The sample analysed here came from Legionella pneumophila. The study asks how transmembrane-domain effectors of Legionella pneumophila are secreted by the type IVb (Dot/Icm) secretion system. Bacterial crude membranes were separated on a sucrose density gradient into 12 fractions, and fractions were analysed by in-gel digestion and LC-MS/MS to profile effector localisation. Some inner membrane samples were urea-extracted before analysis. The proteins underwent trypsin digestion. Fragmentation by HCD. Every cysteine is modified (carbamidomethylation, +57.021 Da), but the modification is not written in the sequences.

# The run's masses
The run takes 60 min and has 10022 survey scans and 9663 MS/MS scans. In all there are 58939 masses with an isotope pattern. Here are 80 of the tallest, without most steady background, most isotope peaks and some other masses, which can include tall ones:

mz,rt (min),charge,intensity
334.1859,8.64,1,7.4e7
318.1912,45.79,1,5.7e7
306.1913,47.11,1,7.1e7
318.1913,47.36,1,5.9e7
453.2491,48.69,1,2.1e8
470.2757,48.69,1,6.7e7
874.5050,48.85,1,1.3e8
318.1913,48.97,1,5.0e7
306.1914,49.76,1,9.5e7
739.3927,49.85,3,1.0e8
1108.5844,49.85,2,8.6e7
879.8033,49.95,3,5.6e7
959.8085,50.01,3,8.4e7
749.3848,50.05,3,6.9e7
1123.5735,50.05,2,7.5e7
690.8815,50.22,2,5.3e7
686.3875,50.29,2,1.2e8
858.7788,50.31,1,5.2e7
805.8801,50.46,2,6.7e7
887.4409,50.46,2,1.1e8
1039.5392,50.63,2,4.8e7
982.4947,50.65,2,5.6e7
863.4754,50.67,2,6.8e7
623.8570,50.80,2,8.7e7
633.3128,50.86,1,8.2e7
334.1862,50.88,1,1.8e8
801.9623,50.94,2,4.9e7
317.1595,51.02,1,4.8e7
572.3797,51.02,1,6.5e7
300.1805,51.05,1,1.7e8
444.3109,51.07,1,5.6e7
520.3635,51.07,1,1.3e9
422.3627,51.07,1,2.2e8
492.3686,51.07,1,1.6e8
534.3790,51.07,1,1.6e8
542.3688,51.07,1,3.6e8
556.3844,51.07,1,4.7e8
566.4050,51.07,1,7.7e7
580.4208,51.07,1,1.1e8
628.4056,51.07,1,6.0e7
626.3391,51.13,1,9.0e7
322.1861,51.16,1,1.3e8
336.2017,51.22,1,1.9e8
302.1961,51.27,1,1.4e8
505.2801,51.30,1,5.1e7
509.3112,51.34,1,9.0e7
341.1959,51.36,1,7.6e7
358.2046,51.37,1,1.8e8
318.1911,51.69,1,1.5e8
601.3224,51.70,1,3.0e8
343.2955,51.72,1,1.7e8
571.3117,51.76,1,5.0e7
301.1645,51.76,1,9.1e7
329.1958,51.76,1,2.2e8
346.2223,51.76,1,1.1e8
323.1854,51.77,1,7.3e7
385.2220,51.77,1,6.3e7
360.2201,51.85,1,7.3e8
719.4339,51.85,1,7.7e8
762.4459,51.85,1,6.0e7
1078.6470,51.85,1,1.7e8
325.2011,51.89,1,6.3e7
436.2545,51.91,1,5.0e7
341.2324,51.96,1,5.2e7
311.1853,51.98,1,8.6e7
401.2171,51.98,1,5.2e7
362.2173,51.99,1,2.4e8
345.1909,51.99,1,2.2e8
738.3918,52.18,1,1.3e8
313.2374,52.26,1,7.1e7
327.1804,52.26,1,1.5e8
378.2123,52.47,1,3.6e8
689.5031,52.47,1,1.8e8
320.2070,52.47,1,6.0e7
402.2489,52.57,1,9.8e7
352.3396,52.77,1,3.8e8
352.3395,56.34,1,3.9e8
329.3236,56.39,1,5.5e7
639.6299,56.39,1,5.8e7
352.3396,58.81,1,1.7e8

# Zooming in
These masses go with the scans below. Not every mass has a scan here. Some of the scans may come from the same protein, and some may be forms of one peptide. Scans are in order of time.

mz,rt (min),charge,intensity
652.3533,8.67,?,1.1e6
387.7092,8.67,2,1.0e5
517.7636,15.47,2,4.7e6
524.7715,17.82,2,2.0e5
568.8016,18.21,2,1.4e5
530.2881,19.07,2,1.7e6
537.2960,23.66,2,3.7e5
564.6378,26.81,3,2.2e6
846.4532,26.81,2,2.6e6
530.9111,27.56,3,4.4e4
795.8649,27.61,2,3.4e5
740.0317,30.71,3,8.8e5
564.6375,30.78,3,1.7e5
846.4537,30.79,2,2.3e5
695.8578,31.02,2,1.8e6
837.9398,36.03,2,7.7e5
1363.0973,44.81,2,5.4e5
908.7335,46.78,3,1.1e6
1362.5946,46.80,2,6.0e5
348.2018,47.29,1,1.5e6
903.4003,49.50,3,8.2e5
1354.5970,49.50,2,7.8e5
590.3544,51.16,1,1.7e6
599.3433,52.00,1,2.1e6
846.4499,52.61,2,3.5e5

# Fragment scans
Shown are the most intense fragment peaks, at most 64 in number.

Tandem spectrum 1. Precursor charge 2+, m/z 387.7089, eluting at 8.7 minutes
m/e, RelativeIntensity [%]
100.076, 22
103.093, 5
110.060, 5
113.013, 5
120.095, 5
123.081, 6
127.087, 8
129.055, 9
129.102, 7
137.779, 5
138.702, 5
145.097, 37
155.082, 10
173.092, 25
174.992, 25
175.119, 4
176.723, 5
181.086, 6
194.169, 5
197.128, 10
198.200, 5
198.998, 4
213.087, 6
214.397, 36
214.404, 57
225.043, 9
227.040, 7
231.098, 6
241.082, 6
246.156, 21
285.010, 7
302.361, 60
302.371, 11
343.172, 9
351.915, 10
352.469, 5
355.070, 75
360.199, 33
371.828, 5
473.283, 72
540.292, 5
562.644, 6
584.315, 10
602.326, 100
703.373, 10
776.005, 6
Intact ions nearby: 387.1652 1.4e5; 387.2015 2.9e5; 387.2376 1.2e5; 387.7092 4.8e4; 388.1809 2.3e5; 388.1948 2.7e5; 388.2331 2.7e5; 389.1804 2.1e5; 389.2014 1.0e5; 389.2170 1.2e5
Candidates:
  ATEINAR	near certain
Source protein: Chaperonin GroEL (groEL, Q5ZXP3)
Peak identities: {"175.119": "y1", "246.156": "y2", "360.199": "y3", "473.283": "y4", "602.326": "y5", "703.373": "y6", "173.092": "b2", "343.172": "y3-NH3", "584.315": "y5-H2O", "155.082": "b2-H2O", "145.097": "a2", "213.087": "int. TE-H2O", "231.098": "int. TE"}

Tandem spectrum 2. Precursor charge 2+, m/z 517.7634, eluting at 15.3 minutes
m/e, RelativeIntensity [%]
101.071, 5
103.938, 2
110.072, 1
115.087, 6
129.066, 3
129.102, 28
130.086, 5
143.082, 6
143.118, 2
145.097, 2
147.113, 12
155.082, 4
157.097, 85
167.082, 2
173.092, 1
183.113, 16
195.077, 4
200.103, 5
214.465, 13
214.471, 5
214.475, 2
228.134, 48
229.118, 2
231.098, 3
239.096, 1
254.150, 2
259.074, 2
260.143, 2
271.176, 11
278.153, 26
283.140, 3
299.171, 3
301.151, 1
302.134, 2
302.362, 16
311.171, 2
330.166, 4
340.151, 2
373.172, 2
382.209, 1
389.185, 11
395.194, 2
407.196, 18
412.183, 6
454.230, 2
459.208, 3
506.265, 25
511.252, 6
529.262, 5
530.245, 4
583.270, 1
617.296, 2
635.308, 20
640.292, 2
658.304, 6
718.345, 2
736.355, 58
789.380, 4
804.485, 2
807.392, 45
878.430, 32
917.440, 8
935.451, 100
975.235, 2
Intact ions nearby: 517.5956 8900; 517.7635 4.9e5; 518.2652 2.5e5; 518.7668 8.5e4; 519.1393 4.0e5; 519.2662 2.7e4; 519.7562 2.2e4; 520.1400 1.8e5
Candidates:
  VGAATEVEMK	near certain
Source protein: Chaperonin GroEL (groEL, Q5ZXP3)
Peak identities: {"147.113": "y1", "278.153": "y2", "407.196": "y3", "506.265": "y4", "635.308": "y5", "736.355": "y6", "807.392": "y7", "878.430": "y8", "935.451": "y9", "157.097": "b2", "228.134": "b3", "299.171": "b4", "529.262": "b6", "130.086": "y1-NH3", "260.143": "y2-H2O", "389.185": "y3-H2O", "617.296": "y5-H2O", "718.345": "y6-H2O", "789.380": "y7-H2O", "395.194": "y7-H2O²⁺", "917.440": "y9-H2O", "382.209": "b5-H2O", "511.252": "b6-H2O", "129.102": "a2", "271.176": "a4", "101.071": "int. GA-CO", "115.087": "int. AA-CO", "129.066": "int. GA", "143.082": "int. AA", "145.097": "int. AT-CO", "155.082": "int. AT-H2O", "173.092": "int. AT", "200.103": "int. GAA", "229.118": "int. EV", "231.098": "int. TE", "301.151": "int. GAAT", "302.134": "int. ATE", "330.166": "int. TEV", "373.172": "int. AATE", "459.208": "int. TEVE"}

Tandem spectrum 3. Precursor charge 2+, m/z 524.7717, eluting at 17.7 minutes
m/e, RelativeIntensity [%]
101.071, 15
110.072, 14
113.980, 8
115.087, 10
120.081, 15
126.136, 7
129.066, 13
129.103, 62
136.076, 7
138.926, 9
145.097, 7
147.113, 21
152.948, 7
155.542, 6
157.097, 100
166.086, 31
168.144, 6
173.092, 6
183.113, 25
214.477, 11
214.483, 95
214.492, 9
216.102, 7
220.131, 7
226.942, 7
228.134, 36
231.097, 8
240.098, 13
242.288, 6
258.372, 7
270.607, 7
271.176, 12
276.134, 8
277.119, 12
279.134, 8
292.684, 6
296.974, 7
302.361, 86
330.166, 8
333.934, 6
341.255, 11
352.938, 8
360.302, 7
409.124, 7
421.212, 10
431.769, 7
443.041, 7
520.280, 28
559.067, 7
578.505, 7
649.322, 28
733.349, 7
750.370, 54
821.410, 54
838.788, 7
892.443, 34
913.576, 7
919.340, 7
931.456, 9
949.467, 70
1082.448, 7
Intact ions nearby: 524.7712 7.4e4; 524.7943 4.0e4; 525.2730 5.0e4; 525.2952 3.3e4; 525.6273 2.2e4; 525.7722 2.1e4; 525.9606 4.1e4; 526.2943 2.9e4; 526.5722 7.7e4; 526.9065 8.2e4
Relative to scan 2, this peptide measures about 14.02 Da heavier. The peaks in common include scan 2's b2, b3 and y1. Shifted by that mass: scan 2's y3 to 421.212, y4 to 520.280, y5 to 649.322, y6 to 750.370, y7 to 821.410.
Candidates:
  VGAATEVE(+14.02)MK	very likely
Source protein: Chaperonin GroEL (groEL, Q5ZXP3)
Peak identities: {"147.113": "y1", "421.212": "y3", "520.280": "y4", "649.322": "y5", "750.370": "y6", "821.410": "y7", "892.443": "y8", "949.467": "y9", "157.097": "b2", "228.134": "b3", "733.349": "y6-NH3", "931.456": "y9-H2O", "129.103": "a2", "101.071": "int. GA-CO", "129.066": "int. GA", "145.097": "int. AT-CO", "173.092": "int. AT", "231.097": "int. TE", "330.166": "int. TEV"}

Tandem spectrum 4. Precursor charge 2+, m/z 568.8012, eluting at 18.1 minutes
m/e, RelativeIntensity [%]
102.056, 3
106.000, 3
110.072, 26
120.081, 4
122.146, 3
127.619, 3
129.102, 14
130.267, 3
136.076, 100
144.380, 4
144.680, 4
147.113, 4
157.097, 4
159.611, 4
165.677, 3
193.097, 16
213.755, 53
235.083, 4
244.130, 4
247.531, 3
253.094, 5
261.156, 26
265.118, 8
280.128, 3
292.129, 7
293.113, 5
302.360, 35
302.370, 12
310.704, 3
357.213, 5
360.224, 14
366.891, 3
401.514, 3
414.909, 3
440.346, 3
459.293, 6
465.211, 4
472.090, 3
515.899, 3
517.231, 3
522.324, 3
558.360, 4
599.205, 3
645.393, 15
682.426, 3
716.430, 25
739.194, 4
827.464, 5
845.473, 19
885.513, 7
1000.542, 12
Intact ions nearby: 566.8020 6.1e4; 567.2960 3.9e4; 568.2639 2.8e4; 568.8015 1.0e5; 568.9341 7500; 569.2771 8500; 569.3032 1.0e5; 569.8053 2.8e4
Candidates:
  AGYEASVVVNK	near certain
Source protein: Chaperonin GroEL (groEL, Q5ZXP3)
Peak identities: {"147.113": "y1", "261.156": "y2", "360.224": "y3", "459.293": "y4", "558.360": "y5", "645.393": "y6", "716.430": "y7", "845.473": "y8", "292.129": "b3", "129.102": "y1-H2O", "244.130": "y2-NH3", "827.464": "y8-H2O", "265.118": "int. YE-CO", "293.113": "int. YE", "357.213": "int. ASVV", "102.056": "imm. E", "136.076": "imm. Y"}

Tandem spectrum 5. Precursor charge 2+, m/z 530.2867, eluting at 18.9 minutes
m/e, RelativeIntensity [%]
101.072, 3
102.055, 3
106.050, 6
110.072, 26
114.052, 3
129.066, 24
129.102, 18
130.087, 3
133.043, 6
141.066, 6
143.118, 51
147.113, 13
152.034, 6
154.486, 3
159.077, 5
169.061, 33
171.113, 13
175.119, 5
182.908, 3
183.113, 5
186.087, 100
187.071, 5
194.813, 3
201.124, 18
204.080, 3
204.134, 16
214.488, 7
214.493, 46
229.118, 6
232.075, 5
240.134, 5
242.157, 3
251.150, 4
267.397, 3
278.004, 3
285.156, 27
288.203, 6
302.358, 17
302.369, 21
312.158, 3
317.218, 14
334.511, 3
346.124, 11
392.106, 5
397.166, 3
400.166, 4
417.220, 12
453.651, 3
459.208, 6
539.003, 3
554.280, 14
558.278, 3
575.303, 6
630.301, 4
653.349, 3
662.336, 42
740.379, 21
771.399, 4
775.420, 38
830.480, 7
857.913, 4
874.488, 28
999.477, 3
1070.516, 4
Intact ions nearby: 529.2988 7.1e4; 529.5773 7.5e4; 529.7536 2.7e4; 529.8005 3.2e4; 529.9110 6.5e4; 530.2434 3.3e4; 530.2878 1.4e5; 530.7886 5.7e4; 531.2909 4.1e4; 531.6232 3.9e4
Candidates:
  GQVISEEIGK	near certain
Source protein: Chaperonin GroEL (groEL, Q5ZXP3)
Peak identities: {"147.113": "y1", "204.134": "y2", "317.218": "y3", "575.303": "y5", "662.336": "y6", "775.420": "y7", "874.488": "y8", "186.087": "b2", "285.156": "b3", "129.102": "y1-H2O", "130.087": "y1-NH3", "558.278": "y5-NH3", "169.061": "b2-NH3", "143.118": "int. IG-CO", "171.113": "int. IG", "183.113": "int. IS-H2O", "201.124": "int. IS", "346.124": "int. SEE", "459.208": "int. ISEE", "101.072": "imm. Q", "102.055": "imm. E"}

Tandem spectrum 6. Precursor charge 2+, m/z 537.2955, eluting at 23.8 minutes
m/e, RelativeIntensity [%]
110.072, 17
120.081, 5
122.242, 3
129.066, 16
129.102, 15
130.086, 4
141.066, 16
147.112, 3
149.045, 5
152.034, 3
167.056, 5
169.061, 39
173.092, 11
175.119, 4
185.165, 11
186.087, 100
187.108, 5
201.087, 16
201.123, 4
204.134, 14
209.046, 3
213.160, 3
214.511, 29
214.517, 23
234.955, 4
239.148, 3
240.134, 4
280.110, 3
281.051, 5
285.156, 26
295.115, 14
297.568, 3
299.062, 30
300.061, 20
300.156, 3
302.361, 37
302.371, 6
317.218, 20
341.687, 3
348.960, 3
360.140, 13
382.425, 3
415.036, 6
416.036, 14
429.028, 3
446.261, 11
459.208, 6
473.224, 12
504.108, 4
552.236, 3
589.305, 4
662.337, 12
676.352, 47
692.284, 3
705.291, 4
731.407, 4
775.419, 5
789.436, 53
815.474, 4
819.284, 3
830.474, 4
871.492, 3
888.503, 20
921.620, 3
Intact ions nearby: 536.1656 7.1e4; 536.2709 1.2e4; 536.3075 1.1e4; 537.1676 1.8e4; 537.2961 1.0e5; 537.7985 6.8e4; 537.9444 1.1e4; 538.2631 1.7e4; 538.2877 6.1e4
Relative to scan 5, this peptide measures about 14.02 Da heavier. The peaks in common include scan 5's b2, b3, y1, y2 and y3. Shifted by that mass: that scan's y6 to 676.352, y7 to 789.436, y8 to 888.503.
Candidates:
  GQVISE(+14.02)EIGK	very likely
Source protein: Chaperonin GroEL (groEL, Q5ZXP3)
Peak identities: {"147.112": "y1", "204.134": "y2", "317.218": "y3", "446.261": "y4", "676.352": "y6", "789.436": "y7", "888.503": "y8", "186.087": "b2", "285.156": "b3", "129.102": "y1-H2O", "130.086": "y1-NH3", "187.108": "y2-NH3", "169.061": "b2-NH3", "185.165": "int. VI-CO", "201.123": "int. IS", "213.160": "int. VI", "300.156": "int. EIG", "360.140": "int. SE(+14.02)E", "473.224": "int. ISE(+14.02)E"}

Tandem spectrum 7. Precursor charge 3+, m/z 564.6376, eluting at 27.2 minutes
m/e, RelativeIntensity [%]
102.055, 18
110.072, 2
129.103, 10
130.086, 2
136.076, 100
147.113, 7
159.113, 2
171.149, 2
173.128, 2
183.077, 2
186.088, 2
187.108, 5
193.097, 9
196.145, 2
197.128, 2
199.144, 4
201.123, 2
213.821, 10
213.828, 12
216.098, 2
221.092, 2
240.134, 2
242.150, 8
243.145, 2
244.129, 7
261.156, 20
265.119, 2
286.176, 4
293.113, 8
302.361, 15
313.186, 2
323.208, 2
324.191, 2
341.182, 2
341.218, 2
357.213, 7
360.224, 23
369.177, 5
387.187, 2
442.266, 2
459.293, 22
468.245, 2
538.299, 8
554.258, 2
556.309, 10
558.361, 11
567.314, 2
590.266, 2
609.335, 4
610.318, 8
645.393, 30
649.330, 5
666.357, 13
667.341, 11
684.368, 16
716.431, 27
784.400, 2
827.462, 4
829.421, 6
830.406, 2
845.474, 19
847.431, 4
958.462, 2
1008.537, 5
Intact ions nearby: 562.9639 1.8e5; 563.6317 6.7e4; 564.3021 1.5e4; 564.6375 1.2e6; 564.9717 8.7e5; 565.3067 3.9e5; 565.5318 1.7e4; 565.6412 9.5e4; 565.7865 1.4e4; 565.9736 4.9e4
Relative to scan 4, the neutral mass is about 555.30 Da heavier. Recurring here: scan 4's y1, y2, y3, y4, y5, y6, y7 and y8. Moved by the same mass: scan 4's b3 to 847.431 (b8 here).
Candidates:
  QIVTNAGYEASVVVNK	near certain
Source protein: Chaperonin GroEL (groEL, Q5ZXP3)
Peak identities: {"147.113": "y1", "261.156": "y2", "360.224": "y3", "459.293": "y4", "558.361": "y5", "645.393": "y6", "716.431": "y7", "845.474": "y8", "1008.537": "y9", "242.150": "b2", "341.218": "b3", "442.266": "b4", "556.309": "b5", "684.368": "b7", "847.431": "b8", "129.103": "y1-H2O", "130.086": "y1-NH3", "243.145": "y2-H2O", "244.129": "y2-NH3", "827.462": "y8-H2O", "323.208": "b3-H2O", "324.191": "b3-NH3", "538.299": "b5-H2O", "609.335": "b6-H2O", "610.318": "b6-NH3", "666.357": "b7-H2O", "667.341": "b7-NH3", "829.421": "b8-H2O", "830.406": "b8-NH3", "958.462": "b9-H2O", "159.113": "int. SV-CO", "171.149": "int. VV-CO", "173.128": "int. VT-CO", "186.088": "int. NA", "187.108": "int. SV", "193.097": "int. GY-CO", "199.144": "int. VV", "201.123": "int. VT", "216.098": "int. TN", "221.092": "int. GY", "265.119": "int. YE-CO", "286.176": "int. SVV", "293.113": "int. YE", "313.186": "int. VVN", "357.213": "int. ASVV", "387.187": "int. EASV", "102.055": "imm. E", "136.076": "imm. Y"}

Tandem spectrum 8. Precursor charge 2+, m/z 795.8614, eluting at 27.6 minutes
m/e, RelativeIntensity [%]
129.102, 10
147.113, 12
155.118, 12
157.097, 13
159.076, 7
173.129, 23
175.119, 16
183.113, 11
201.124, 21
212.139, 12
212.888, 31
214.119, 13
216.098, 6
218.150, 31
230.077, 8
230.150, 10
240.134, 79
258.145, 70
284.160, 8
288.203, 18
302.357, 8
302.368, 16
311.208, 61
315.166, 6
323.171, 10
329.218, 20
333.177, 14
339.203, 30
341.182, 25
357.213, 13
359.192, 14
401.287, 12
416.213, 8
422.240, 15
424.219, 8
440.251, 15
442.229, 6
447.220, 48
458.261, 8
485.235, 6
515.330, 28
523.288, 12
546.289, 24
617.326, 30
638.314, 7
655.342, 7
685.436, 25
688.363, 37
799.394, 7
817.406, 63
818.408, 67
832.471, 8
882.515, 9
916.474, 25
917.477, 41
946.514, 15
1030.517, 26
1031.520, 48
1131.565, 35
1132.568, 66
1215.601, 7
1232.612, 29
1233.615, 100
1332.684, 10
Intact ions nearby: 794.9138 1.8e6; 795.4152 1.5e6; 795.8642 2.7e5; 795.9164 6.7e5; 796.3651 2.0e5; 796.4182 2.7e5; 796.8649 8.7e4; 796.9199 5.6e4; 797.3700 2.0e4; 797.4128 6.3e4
Candidates:
  GDNDDQNM(+15.99)GINILR	very likely
Source protein: Chaperonin GroEL (groEL, Q5ZXP3)
Peak identities: {"175.119": "y1", "288.203": "y2", "401.287": "y3", "515.330": "y4", "685.436": "y6", "832.471": "y7", "946.514": "y8", "882.515": "y8-CH4SO"}
Apparently also in the isolation window: VGTVTTNVEAAVNDAK [z=2] - y1 147.113, b2 157.097, y2 218.150, b3 258.145, y3 333.177, b4 357.213, y4 447.220, b5 458.261, y5 546.289, y6 617.326, y7 688.363, y8 817.406, y9 916.474, y10 1030.517, y11 1131.565, y12 1232.612

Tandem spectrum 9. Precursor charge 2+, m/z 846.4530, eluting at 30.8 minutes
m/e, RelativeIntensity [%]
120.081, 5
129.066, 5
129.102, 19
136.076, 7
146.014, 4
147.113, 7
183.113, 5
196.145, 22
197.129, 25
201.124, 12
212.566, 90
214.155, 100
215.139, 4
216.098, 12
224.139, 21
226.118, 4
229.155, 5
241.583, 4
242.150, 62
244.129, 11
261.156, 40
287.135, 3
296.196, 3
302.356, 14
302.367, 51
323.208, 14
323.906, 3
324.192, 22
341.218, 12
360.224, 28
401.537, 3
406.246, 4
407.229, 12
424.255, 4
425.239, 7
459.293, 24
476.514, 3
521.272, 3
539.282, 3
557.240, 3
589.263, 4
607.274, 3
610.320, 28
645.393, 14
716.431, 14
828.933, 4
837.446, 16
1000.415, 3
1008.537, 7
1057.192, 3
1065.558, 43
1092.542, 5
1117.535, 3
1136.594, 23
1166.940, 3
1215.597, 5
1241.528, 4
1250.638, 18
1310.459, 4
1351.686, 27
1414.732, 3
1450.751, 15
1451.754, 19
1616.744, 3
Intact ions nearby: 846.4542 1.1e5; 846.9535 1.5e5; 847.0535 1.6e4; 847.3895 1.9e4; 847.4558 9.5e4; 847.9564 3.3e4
Same neutral mass as scan 7, at another charge, but 4 min later. The peaks in common include scan 7's b3, y1, y2, y3, y4, y6, y7 and y9.
Candidates:
  QIVTNAGYEASVVVNK	near certain
Source protein: Chaperonin GroEL (groEL, Q5ZXP3)
Peak identities: {"147.113": "y1", "261.156": "y2", "360.224": "y3", "459.293": "y4", "645.393": "y6", "716.431": "y7", "1008.537": "y9", "1065.558": "y10", "1136.594": "y11", "1250.638": "y12", "1351.686": "y13", "1450.751": "y14", "242.150": "b2", "341.218": "b3", "129.102": "y1-H2O", "244.129": "y2-NH3", "224.139": "b2-H2O", "323.208": "b3-H2O", "324.192": "b3-NH3", "424.255": "b4-H2O", "425.239": "b4-NH3", "539.282": "b5-NH3", "610.320": "b6-NH3", "1215.597": "b12-H2O", "1414.732": "b14-NH3", "214.155": "a2", "837.446": "precursor-H2O²⁺", "129.066": "int. AG", "183.113": "int. VT-H2O", "201.124": "int. VT", "216.098": "int. TN", "287.135": "int. TNA", "136.076": "imm. Y", "1451.754": "y14 isotope"}

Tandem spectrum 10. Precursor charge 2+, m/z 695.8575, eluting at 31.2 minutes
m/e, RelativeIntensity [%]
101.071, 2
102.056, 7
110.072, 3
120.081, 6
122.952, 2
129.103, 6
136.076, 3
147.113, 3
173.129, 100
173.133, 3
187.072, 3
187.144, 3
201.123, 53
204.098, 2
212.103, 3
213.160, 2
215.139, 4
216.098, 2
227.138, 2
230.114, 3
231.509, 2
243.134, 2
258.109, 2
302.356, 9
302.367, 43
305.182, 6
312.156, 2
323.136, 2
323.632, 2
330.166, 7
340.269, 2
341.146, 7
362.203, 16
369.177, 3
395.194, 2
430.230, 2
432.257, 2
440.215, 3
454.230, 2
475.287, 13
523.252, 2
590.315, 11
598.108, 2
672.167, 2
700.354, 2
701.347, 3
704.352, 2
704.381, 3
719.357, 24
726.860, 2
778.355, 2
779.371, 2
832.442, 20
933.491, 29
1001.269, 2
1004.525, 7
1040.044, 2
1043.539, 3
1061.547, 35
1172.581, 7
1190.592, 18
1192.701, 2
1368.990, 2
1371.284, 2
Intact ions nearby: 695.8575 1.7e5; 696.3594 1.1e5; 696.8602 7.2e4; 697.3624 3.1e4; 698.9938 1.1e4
Candidates:
  SLEGATLEDLGSAK	near certain
Source protein: Chaperonin GroEL (groEL, Q5ZXP3)
Peak identities: {"147.113": "y1", "305.182": "y3", "362.203": "y4", "475.287": "y5", "590.315": "y6", "719.357": "y7", "832.442": "y8", "933.491": "y9", "1004.525": "y10", "1061.547": "y11", "1190.592": "y12", "201.123": "b2", "330.166": "b3", "129.103": "y1-H2O", "701.347": "y7-H2O", "1043.539": "y11-H2O", "1172.581": "y12-H2O", "312.156": "b3-H2O", "369.177": "b4-H2O", "440.215": "b5-H2O", "173.129": "a2", "187.072": "int. EG", "187.144": "int. TL-CO", "212.103": "int. GAT-H2O", "215.139": "int. TL", "216.098": "int. GSA", "230.114": "int. GAT", "243.134": "int. LE", "258.109": "int. EGA", "102.056": "imm. E"}

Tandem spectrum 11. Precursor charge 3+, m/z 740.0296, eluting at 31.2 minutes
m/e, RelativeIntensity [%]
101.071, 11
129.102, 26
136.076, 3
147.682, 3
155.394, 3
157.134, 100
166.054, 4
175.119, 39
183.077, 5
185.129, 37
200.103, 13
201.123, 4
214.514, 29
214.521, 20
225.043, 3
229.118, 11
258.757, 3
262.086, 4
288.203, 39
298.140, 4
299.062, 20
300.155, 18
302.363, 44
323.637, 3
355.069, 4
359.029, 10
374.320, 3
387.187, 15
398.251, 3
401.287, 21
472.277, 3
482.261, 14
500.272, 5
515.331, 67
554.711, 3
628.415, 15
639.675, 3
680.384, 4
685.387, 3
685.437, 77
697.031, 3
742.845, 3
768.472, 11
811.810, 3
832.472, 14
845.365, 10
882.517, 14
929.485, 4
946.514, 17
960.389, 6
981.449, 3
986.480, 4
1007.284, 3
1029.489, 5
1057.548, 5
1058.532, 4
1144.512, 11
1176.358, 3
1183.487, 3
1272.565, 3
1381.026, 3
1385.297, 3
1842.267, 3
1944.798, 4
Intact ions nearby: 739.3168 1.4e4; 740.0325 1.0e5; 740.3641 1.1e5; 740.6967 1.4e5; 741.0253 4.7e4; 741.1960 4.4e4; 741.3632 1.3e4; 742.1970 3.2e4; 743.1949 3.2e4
Against scan 8, the neutral mass is about 627.36 Da heavier. The peaks in common include that scan's y1, y2, y3, y4, y6, y7 and y8.
Candidates:
  ALDSLKGDNDDQNM(+15.99)GINILR	near certain
Source protein: Chaperonin GroEL (groEL, Q5ZXP3)
Peak identities: {"175.119": "y1", "288.203": "y2", "401.287": "y3", "515.331": "y4", "628.415": "y5", "685.437": "y6", "832.472": "y7", "946.514": "y8", "185.129": "b2", "300.155": "b3", "387.187": "b4", "500.272": "b5", "685.387": "b7", "1029.489": "b10", "1144.512": "b11", "1272.565": "b12", "768.472": "y7-CH4SO", "882.517": "y8-CH4SO", "929.485": "y8-NH3", "1057.548": "y9-NH3", "482.261": "b5-H2O", "157.134": "a2", "472.277": "a5", "201.123": "int. SL", "229.118": "int. LD", "262.086": "int. NM(+15.99)", "101.071": "imm. Q"}

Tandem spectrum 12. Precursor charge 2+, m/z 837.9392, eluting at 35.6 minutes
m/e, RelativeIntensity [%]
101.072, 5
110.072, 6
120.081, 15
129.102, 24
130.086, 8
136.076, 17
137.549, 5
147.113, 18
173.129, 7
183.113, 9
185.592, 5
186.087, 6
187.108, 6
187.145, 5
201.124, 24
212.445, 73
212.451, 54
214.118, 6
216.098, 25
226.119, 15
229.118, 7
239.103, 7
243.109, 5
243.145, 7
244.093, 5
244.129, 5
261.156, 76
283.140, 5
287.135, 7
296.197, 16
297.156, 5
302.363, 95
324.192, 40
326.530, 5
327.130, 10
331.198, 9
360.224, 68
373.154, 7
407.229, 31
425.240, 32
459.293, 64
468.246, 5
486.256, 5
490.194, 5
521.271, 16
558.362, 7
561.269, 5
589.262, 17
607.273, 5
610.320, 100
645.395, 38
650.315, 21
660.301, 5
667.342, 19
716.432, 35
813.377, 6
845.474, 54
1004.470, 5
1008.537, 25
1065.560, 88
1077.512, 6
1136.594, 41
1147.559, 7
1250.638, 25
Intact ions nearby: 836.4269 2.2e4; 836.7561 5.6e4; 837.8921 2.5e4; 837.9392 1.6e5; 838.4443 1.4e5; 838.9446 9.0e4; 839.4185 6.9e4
Compared with scan 7, this peptide measures about 17.03 Da lighter. Shared peaks include scan 7's y2, y3, y4, y5, y6, y7, y8 and y9. Shifted by that mass: scan 7's b3 to 324.192, b4 to 425.240, b7 to 667.342.
Candidates:
  (-17.03)-QIVTNAGYEASVVVNK	near certain
Source protein: Chaperonin GroEL (groEL, Q5ZXP3)
Peak identities: {"147.113": "y1", "261.156": "y2", "360.224": "y3", "459.293": "y4", "558.362": "y5", "645.395": "y6", "716.432": "y7", "845.474": "y8", "1008.537": "y9", "1065.560": "y10", "1136.594": "y11", "1250.638": "y12", "324.192": "b3", "425.240": "b4", "610.320": "b6", "667.342": "b7", "129.102": "y1-H2O", "130.086": "y1-NH3", "243.145": "y2-H2O", "244.129": "y2-NH3", "407.229": "b4-H2O", "521.271": "b5-H2O", "650.315": "b7-NH3", "813.377": "b8-NH3", "296.197": "a3", "173.129": "int. VT-CO", "183.113": "int. VT-H2O", "186.087": "int. NA", "187.108": "int. SV", "201.124": "int. VT", "214.118": "int. VN", "216.098": "int. TN", "243.109": "int. NAG", "287.135": "int. TNA", "101.072": "imm. Q", "136.076": "imm. Y"}

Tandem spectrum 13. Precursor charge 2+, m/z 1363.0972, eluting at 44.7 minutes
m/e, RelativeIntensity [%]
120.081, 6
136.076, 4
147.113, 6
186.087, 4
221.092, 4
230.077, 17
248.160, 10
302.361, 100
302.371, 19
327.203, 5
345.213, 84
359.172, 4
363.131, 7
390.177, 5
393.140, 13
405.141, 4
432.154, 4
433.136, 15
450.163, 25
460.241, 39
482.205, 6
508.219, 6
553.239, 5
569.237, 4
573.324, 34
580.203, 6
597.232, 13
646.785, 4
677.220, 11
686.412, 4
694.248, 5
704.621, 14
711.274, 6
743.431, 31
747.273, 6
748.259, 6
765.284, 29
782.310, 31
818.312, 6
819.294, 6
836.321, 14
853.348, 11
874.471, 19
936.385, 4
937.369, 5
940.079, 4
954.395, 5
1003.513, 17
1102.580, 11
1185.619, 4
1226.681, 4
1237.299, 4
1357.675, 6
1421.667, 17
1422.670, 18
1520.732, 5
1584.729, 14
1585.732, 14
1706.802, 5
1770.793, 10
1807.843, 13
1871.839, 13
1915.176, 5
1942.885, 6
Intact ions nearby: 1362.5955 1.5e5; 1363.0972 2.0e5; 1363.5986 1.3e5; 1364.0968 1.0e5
Candidates:
  DNYGFNAATGEYGDM(+15.99)VEMGILDPTK at M+1	near certain
Source protein: Chaperonin GroEL (groEL, Q5ZXP3)
Peak identities: {"147.113": "y1", "248.160": "y2", "345.213": "y3", "460.241": "y4", "573.324": "y5", "686.412": "y6", "743.431": "y7", "874.471": "y8", "1003.513": "y9", "1102.580": "y10", "1421.667": "y13", "1584.729": "y14", "1770.793": "y16", "1871.839": "y17", "1942.885": "y18", "230.077": "b2", "393.140": "b3", "450.163": "b4", "597.232": "b5", "711.274": "b6", "782.310": "b7", "853.348": "b8", "954.395": "b9", "327.203": "y3-H2O", "1185.619": "y11-CH4SO", "1357.675": "y13-CH4SO", "1520.732": "y14-CH4SO", "1706.802": "y16-CH4SO", "1807.843": "y17-CH4SO", "432.154": "b4-H2O", "433.136": "b4-NH3", "580.203": "b5-NH3", "694.248": "b6-NH3", "765.284": "b7-NH3", "836.321": "b8-NH3", "936.385": "b9-H2O", "937.369": "b9-NH3", "569.237": "a5", "186.087": "int. NA", "221.092": "int. YG", "390.177": "int. GFNA", "482.205": "int. NYGF", "120.081": "imm. F", "136.076": "imm. Y", "1422.670": "y13 isotope", "1585.732": "y14 isotope"}

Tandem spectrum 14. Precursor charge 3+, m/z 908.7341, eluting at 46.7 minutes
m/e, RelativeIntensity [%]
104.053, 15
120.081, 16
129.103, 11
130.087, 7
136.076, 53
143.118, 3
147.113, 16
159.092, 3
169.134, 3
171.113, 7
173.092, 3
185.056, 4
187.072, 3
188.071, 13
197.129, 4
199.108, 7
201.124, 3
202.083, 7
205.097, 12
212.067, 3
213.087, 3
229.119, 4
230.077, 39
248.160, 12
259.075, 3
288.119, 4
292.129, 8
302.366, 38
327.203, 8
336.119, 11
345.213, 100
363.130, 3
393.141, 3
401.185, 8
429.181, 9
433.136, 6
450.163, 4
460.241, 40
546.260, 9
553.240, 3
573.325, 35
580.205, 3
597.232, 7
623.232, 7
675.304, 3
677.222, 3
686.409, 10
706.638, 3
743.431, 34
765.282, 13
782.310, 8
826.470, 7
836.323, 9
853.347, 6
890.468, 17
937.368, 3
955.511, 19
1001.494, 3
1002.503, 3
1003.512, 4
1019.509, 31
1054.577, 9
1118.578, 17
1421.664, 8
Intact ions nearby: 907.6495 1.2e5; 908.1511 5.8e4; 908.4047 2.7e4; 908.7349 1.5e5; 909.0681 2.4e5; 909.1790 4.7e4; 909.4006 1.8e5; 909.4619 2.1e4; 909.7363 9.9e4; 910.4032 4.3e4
Candidates:
  DNYGFNAATGEYGDMVEM(+15.99)GILDPTK	near certain
Source protein: Chaperonin GroEL (groEL, Q5ZXP3)
Peak identities: {"147.113": "y1", "248.160": "y2", "345.213": "y3", "460.241": "y4", "573.325": "y5", "686.409": "y6", "743.431": "y7", "890.468": "y8", "1019.509": "y9", "1118.578": "y10", "1421.664": "y13", "230.077": "b2", "393.141": "b3", "450.163": "b4", "597.232": "b5", "782.310": "b7", "853.347": "b8", "129.103": "y1-H2O", "130.087": "y1-NH3", "327.203": "y3-H2O", "826.470": "y8-CH4SO", "955.511": "y9-CH4SO", "1001.494": "y9-H2O", "1054.577": "y10-CH4SO", "212.067": "b2-H2O", "433.136": "b4-NH3", "580.205": "b5-NH3", "765.282": "b7-NH3", "836.323": "b8-NH3", "937.368": "b9-NH3", "202.083": "a2", "143.118": "int. GI-CO", "171.113": "int. GI", "173.092": "int. AT", "187.072": "int. GE", "199.108": "int. PT", "201.124": "int. VE-CO", "205.097": "int. GF", "213.087": "int. DP", "229.119": "int. VE", "288.119": "int. TGE", "336.119": "int. YGD", "104.053": "imm. M", "120.081": "imm. F", "136.076": "imm. Y", "1002.503": "y9-H2O isotope", "1003.512": "y9-H2O 2nd isotope"}

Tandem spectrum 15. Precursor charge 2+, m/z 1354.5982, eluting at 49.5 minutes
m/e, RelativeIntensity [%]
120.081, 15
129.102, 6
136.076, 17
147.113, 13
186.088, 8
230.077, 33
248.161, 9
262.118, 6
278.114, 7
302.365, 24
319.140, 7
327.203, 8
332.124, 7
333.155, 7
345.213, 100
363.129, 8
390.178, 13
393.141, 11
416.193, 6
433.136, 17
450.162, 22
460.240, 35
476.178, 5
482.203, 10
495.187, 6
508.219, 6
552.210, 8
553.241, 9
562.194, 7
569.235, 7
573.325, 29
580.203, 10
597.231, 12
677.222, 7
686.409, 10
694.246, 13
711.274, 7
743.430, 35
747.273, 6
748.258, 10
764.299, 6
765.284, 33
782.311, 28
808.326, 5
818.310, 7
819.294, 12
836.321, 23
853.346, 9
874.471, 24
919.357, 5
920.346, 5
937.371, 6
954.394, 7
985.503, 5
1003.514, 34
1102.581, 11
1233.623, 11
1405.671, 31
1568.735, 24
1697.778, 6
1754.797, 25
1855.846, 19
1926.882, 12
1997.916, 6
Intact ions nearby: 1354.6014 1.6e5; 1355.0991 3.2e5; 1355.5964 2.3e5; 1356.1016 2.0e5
Compared with scan 14, this peptide measures about 16.00 Da lighter. Shared peaks include that scan's b8, y1, y2, y3, y4, y5, y6 and y7. Shifted by that mass: that scan's y8 to 874.471, y9 to 1003.514, y10 to 1102.581, y13 to 1405.671.
Candidates:
  DNYGFNAATGEYGDMVEMGILDPTK	near certain
Source protein: Chaperonin GroEL (groEL, Q5ZXP3)
Peak identities: {"147.113": "y1", "248.161": "y2", "345.213": "y3", "460.240": "y4", "573.325": "y5", "686.409": "y6", "743.430": "y7", "874.471": "y8", "1003.514": "y9", "1102.581": "y10", "1233.623": "y11", "1405.671": "y13", "1568.735": "y14", "1697.778": "y15", "1754.797": "y16", "1855.846": "y17", "1926.882": "y18", "1997.916": "y19", "230.077": "b2", "393.141": "b3", "450.162": "b4", "597.231": "b5", "711.274": "b6", "782.311": "b7", "853.346": "b8", "954.394": "b9", "129.102": "y1-H2O", "327.203": "y3-H2O", "985.503": "y9-H2O", "433.136": "b4-NH3", "580.203": "b5-NH3", "694.246": "b6-NH3", "764.299": "b7-H2O", "765.284": "b7-NH3", "836.321": "b8-NH3", "937.371": "b9-NH3", "569.235": "a5", "186.088": "int. NA", "262.118": "int. FN", "278.114": "int. NY", "319.140": "int. GFN", "333.155": "int. FNA", "390.178": "int. GFNA", "482.203": "int. NYGF", "120.081": "imm. F", "136.076": "imm. Y"}

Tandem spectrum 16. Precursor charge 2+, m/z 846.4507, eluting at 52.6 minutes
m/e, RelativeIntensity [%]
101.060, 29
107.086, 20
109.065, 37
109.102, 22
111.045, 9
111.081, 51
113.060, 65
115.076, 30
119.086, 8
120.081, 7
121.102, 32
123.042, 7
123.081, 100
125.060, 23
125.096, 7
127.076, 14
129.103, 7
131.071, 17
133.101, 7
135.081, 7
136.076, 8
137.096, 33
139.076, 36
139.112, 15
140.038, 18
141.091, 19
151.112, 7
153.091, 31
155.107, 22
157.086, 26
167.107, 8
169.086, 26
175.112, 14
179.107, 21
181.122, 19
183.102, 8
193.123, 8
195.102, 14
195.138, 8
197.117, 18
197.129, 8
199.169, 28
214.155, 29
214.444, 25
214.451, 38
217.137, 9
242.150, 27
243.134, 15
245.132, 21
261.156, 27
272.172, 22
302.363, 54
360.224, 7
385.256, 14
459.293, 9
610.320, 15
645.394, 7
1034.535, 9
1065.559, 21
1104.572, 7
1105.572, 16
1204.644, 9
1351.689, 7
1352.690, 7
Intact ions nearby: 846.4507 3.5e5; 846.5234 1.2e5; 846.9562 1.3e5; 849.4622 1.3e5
Same neutral mass as scan 7, in a different charge state, but 25 min later. Recurring here: scan 7's b2, y2, y3, y4 and y6.
Candidates:
  QIVTNAGYEASVVVNK	very likely
Source protein: Chaperonin GroEL (groEL, Q5ZXP3)
Peak identities: {"261.156": "y2", "360.224": "y3", "459.293": "y4", "645.394": "y6", "1065.559": "y10", "1351.689": "y13", "242.150": "b2", "129.103": "y1-H2O", "610.320": "b6-NH3", "214.155": "a2", "136.076": "imm. Y", "1352.690": "y13 isotope"}

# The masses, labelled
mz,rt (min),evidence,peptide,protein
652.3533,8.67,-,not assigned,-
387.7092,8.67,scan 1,ATEINAR,groEL
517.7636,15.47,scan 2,VGAATEVEMK,groEL
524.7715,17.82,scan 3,VGAATEVE(+14.02)MK,groEL
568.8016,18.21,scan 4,AGYEASVVVNK,groEL
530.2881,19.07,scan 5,GQVISEEIGK,groEL
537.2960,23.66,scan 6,GQVISE(+14.02)EIGK,groEL
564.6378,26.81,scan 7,QIVTNAGYEASVVVNK,groEL
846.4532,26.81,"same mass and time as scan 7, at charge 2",QIVTNAGYEASVVVNK,groEL
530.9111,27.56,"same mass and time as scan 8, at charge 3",GDNDDQNM(+15.99)GINILR,groEL
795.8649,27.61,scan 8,GDNDDQNM(+15.99)GINILR,groEL
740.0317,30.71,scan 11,ALDSLKGDNDDQNM(+15.99)GINILR,groEL
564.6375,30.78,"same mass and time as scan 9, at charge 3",QIVTNAGYEASVVVNK,groEL
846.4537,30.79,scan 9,QIVTNAGYEASVVVNK,groEL
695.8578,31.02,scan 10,SLEGATLEDLGSAK,groEL
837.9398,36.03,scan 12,(-17.03)-QIVTNAGYEASVVVNK,groEL
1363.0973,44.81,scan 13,DNYGFNAATGEYGDM(+15.99)VEMGILDPTK at M+1,groEL
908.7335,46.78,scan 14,DNYGFNAATGEYGDMVEM(+15.99)GILDPTK,groEL
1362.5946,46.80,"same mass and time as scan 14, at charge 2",DNYGFNAATGEYGDMVEM(+15.99)GILDPTK,groEL
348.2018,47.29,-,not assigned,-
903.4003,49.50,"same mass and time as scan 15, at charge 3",DNYGFNAATGEYGDMVEMGILDPTK,groEL
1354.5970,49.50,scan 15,DNYGFNAATGEYGDMVEMGILDPTK,groEL
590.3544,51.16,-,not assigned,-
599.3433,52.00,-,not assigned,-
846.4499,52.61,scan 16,QIVTNAGYEASVVVNK,groEL

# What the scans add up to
- Scans 1, 2, 3, 4, 5, 6, 7, 8, 9, 10, 11, 12, 13, 14, 15 and 16: 9 peptides of Chaperonin GroEL (groEL, Q5ZXP3). These scans cover residues 297-320, 338-344, 380-389, 424-443, 452-467 and 473-497 of its 548 residues.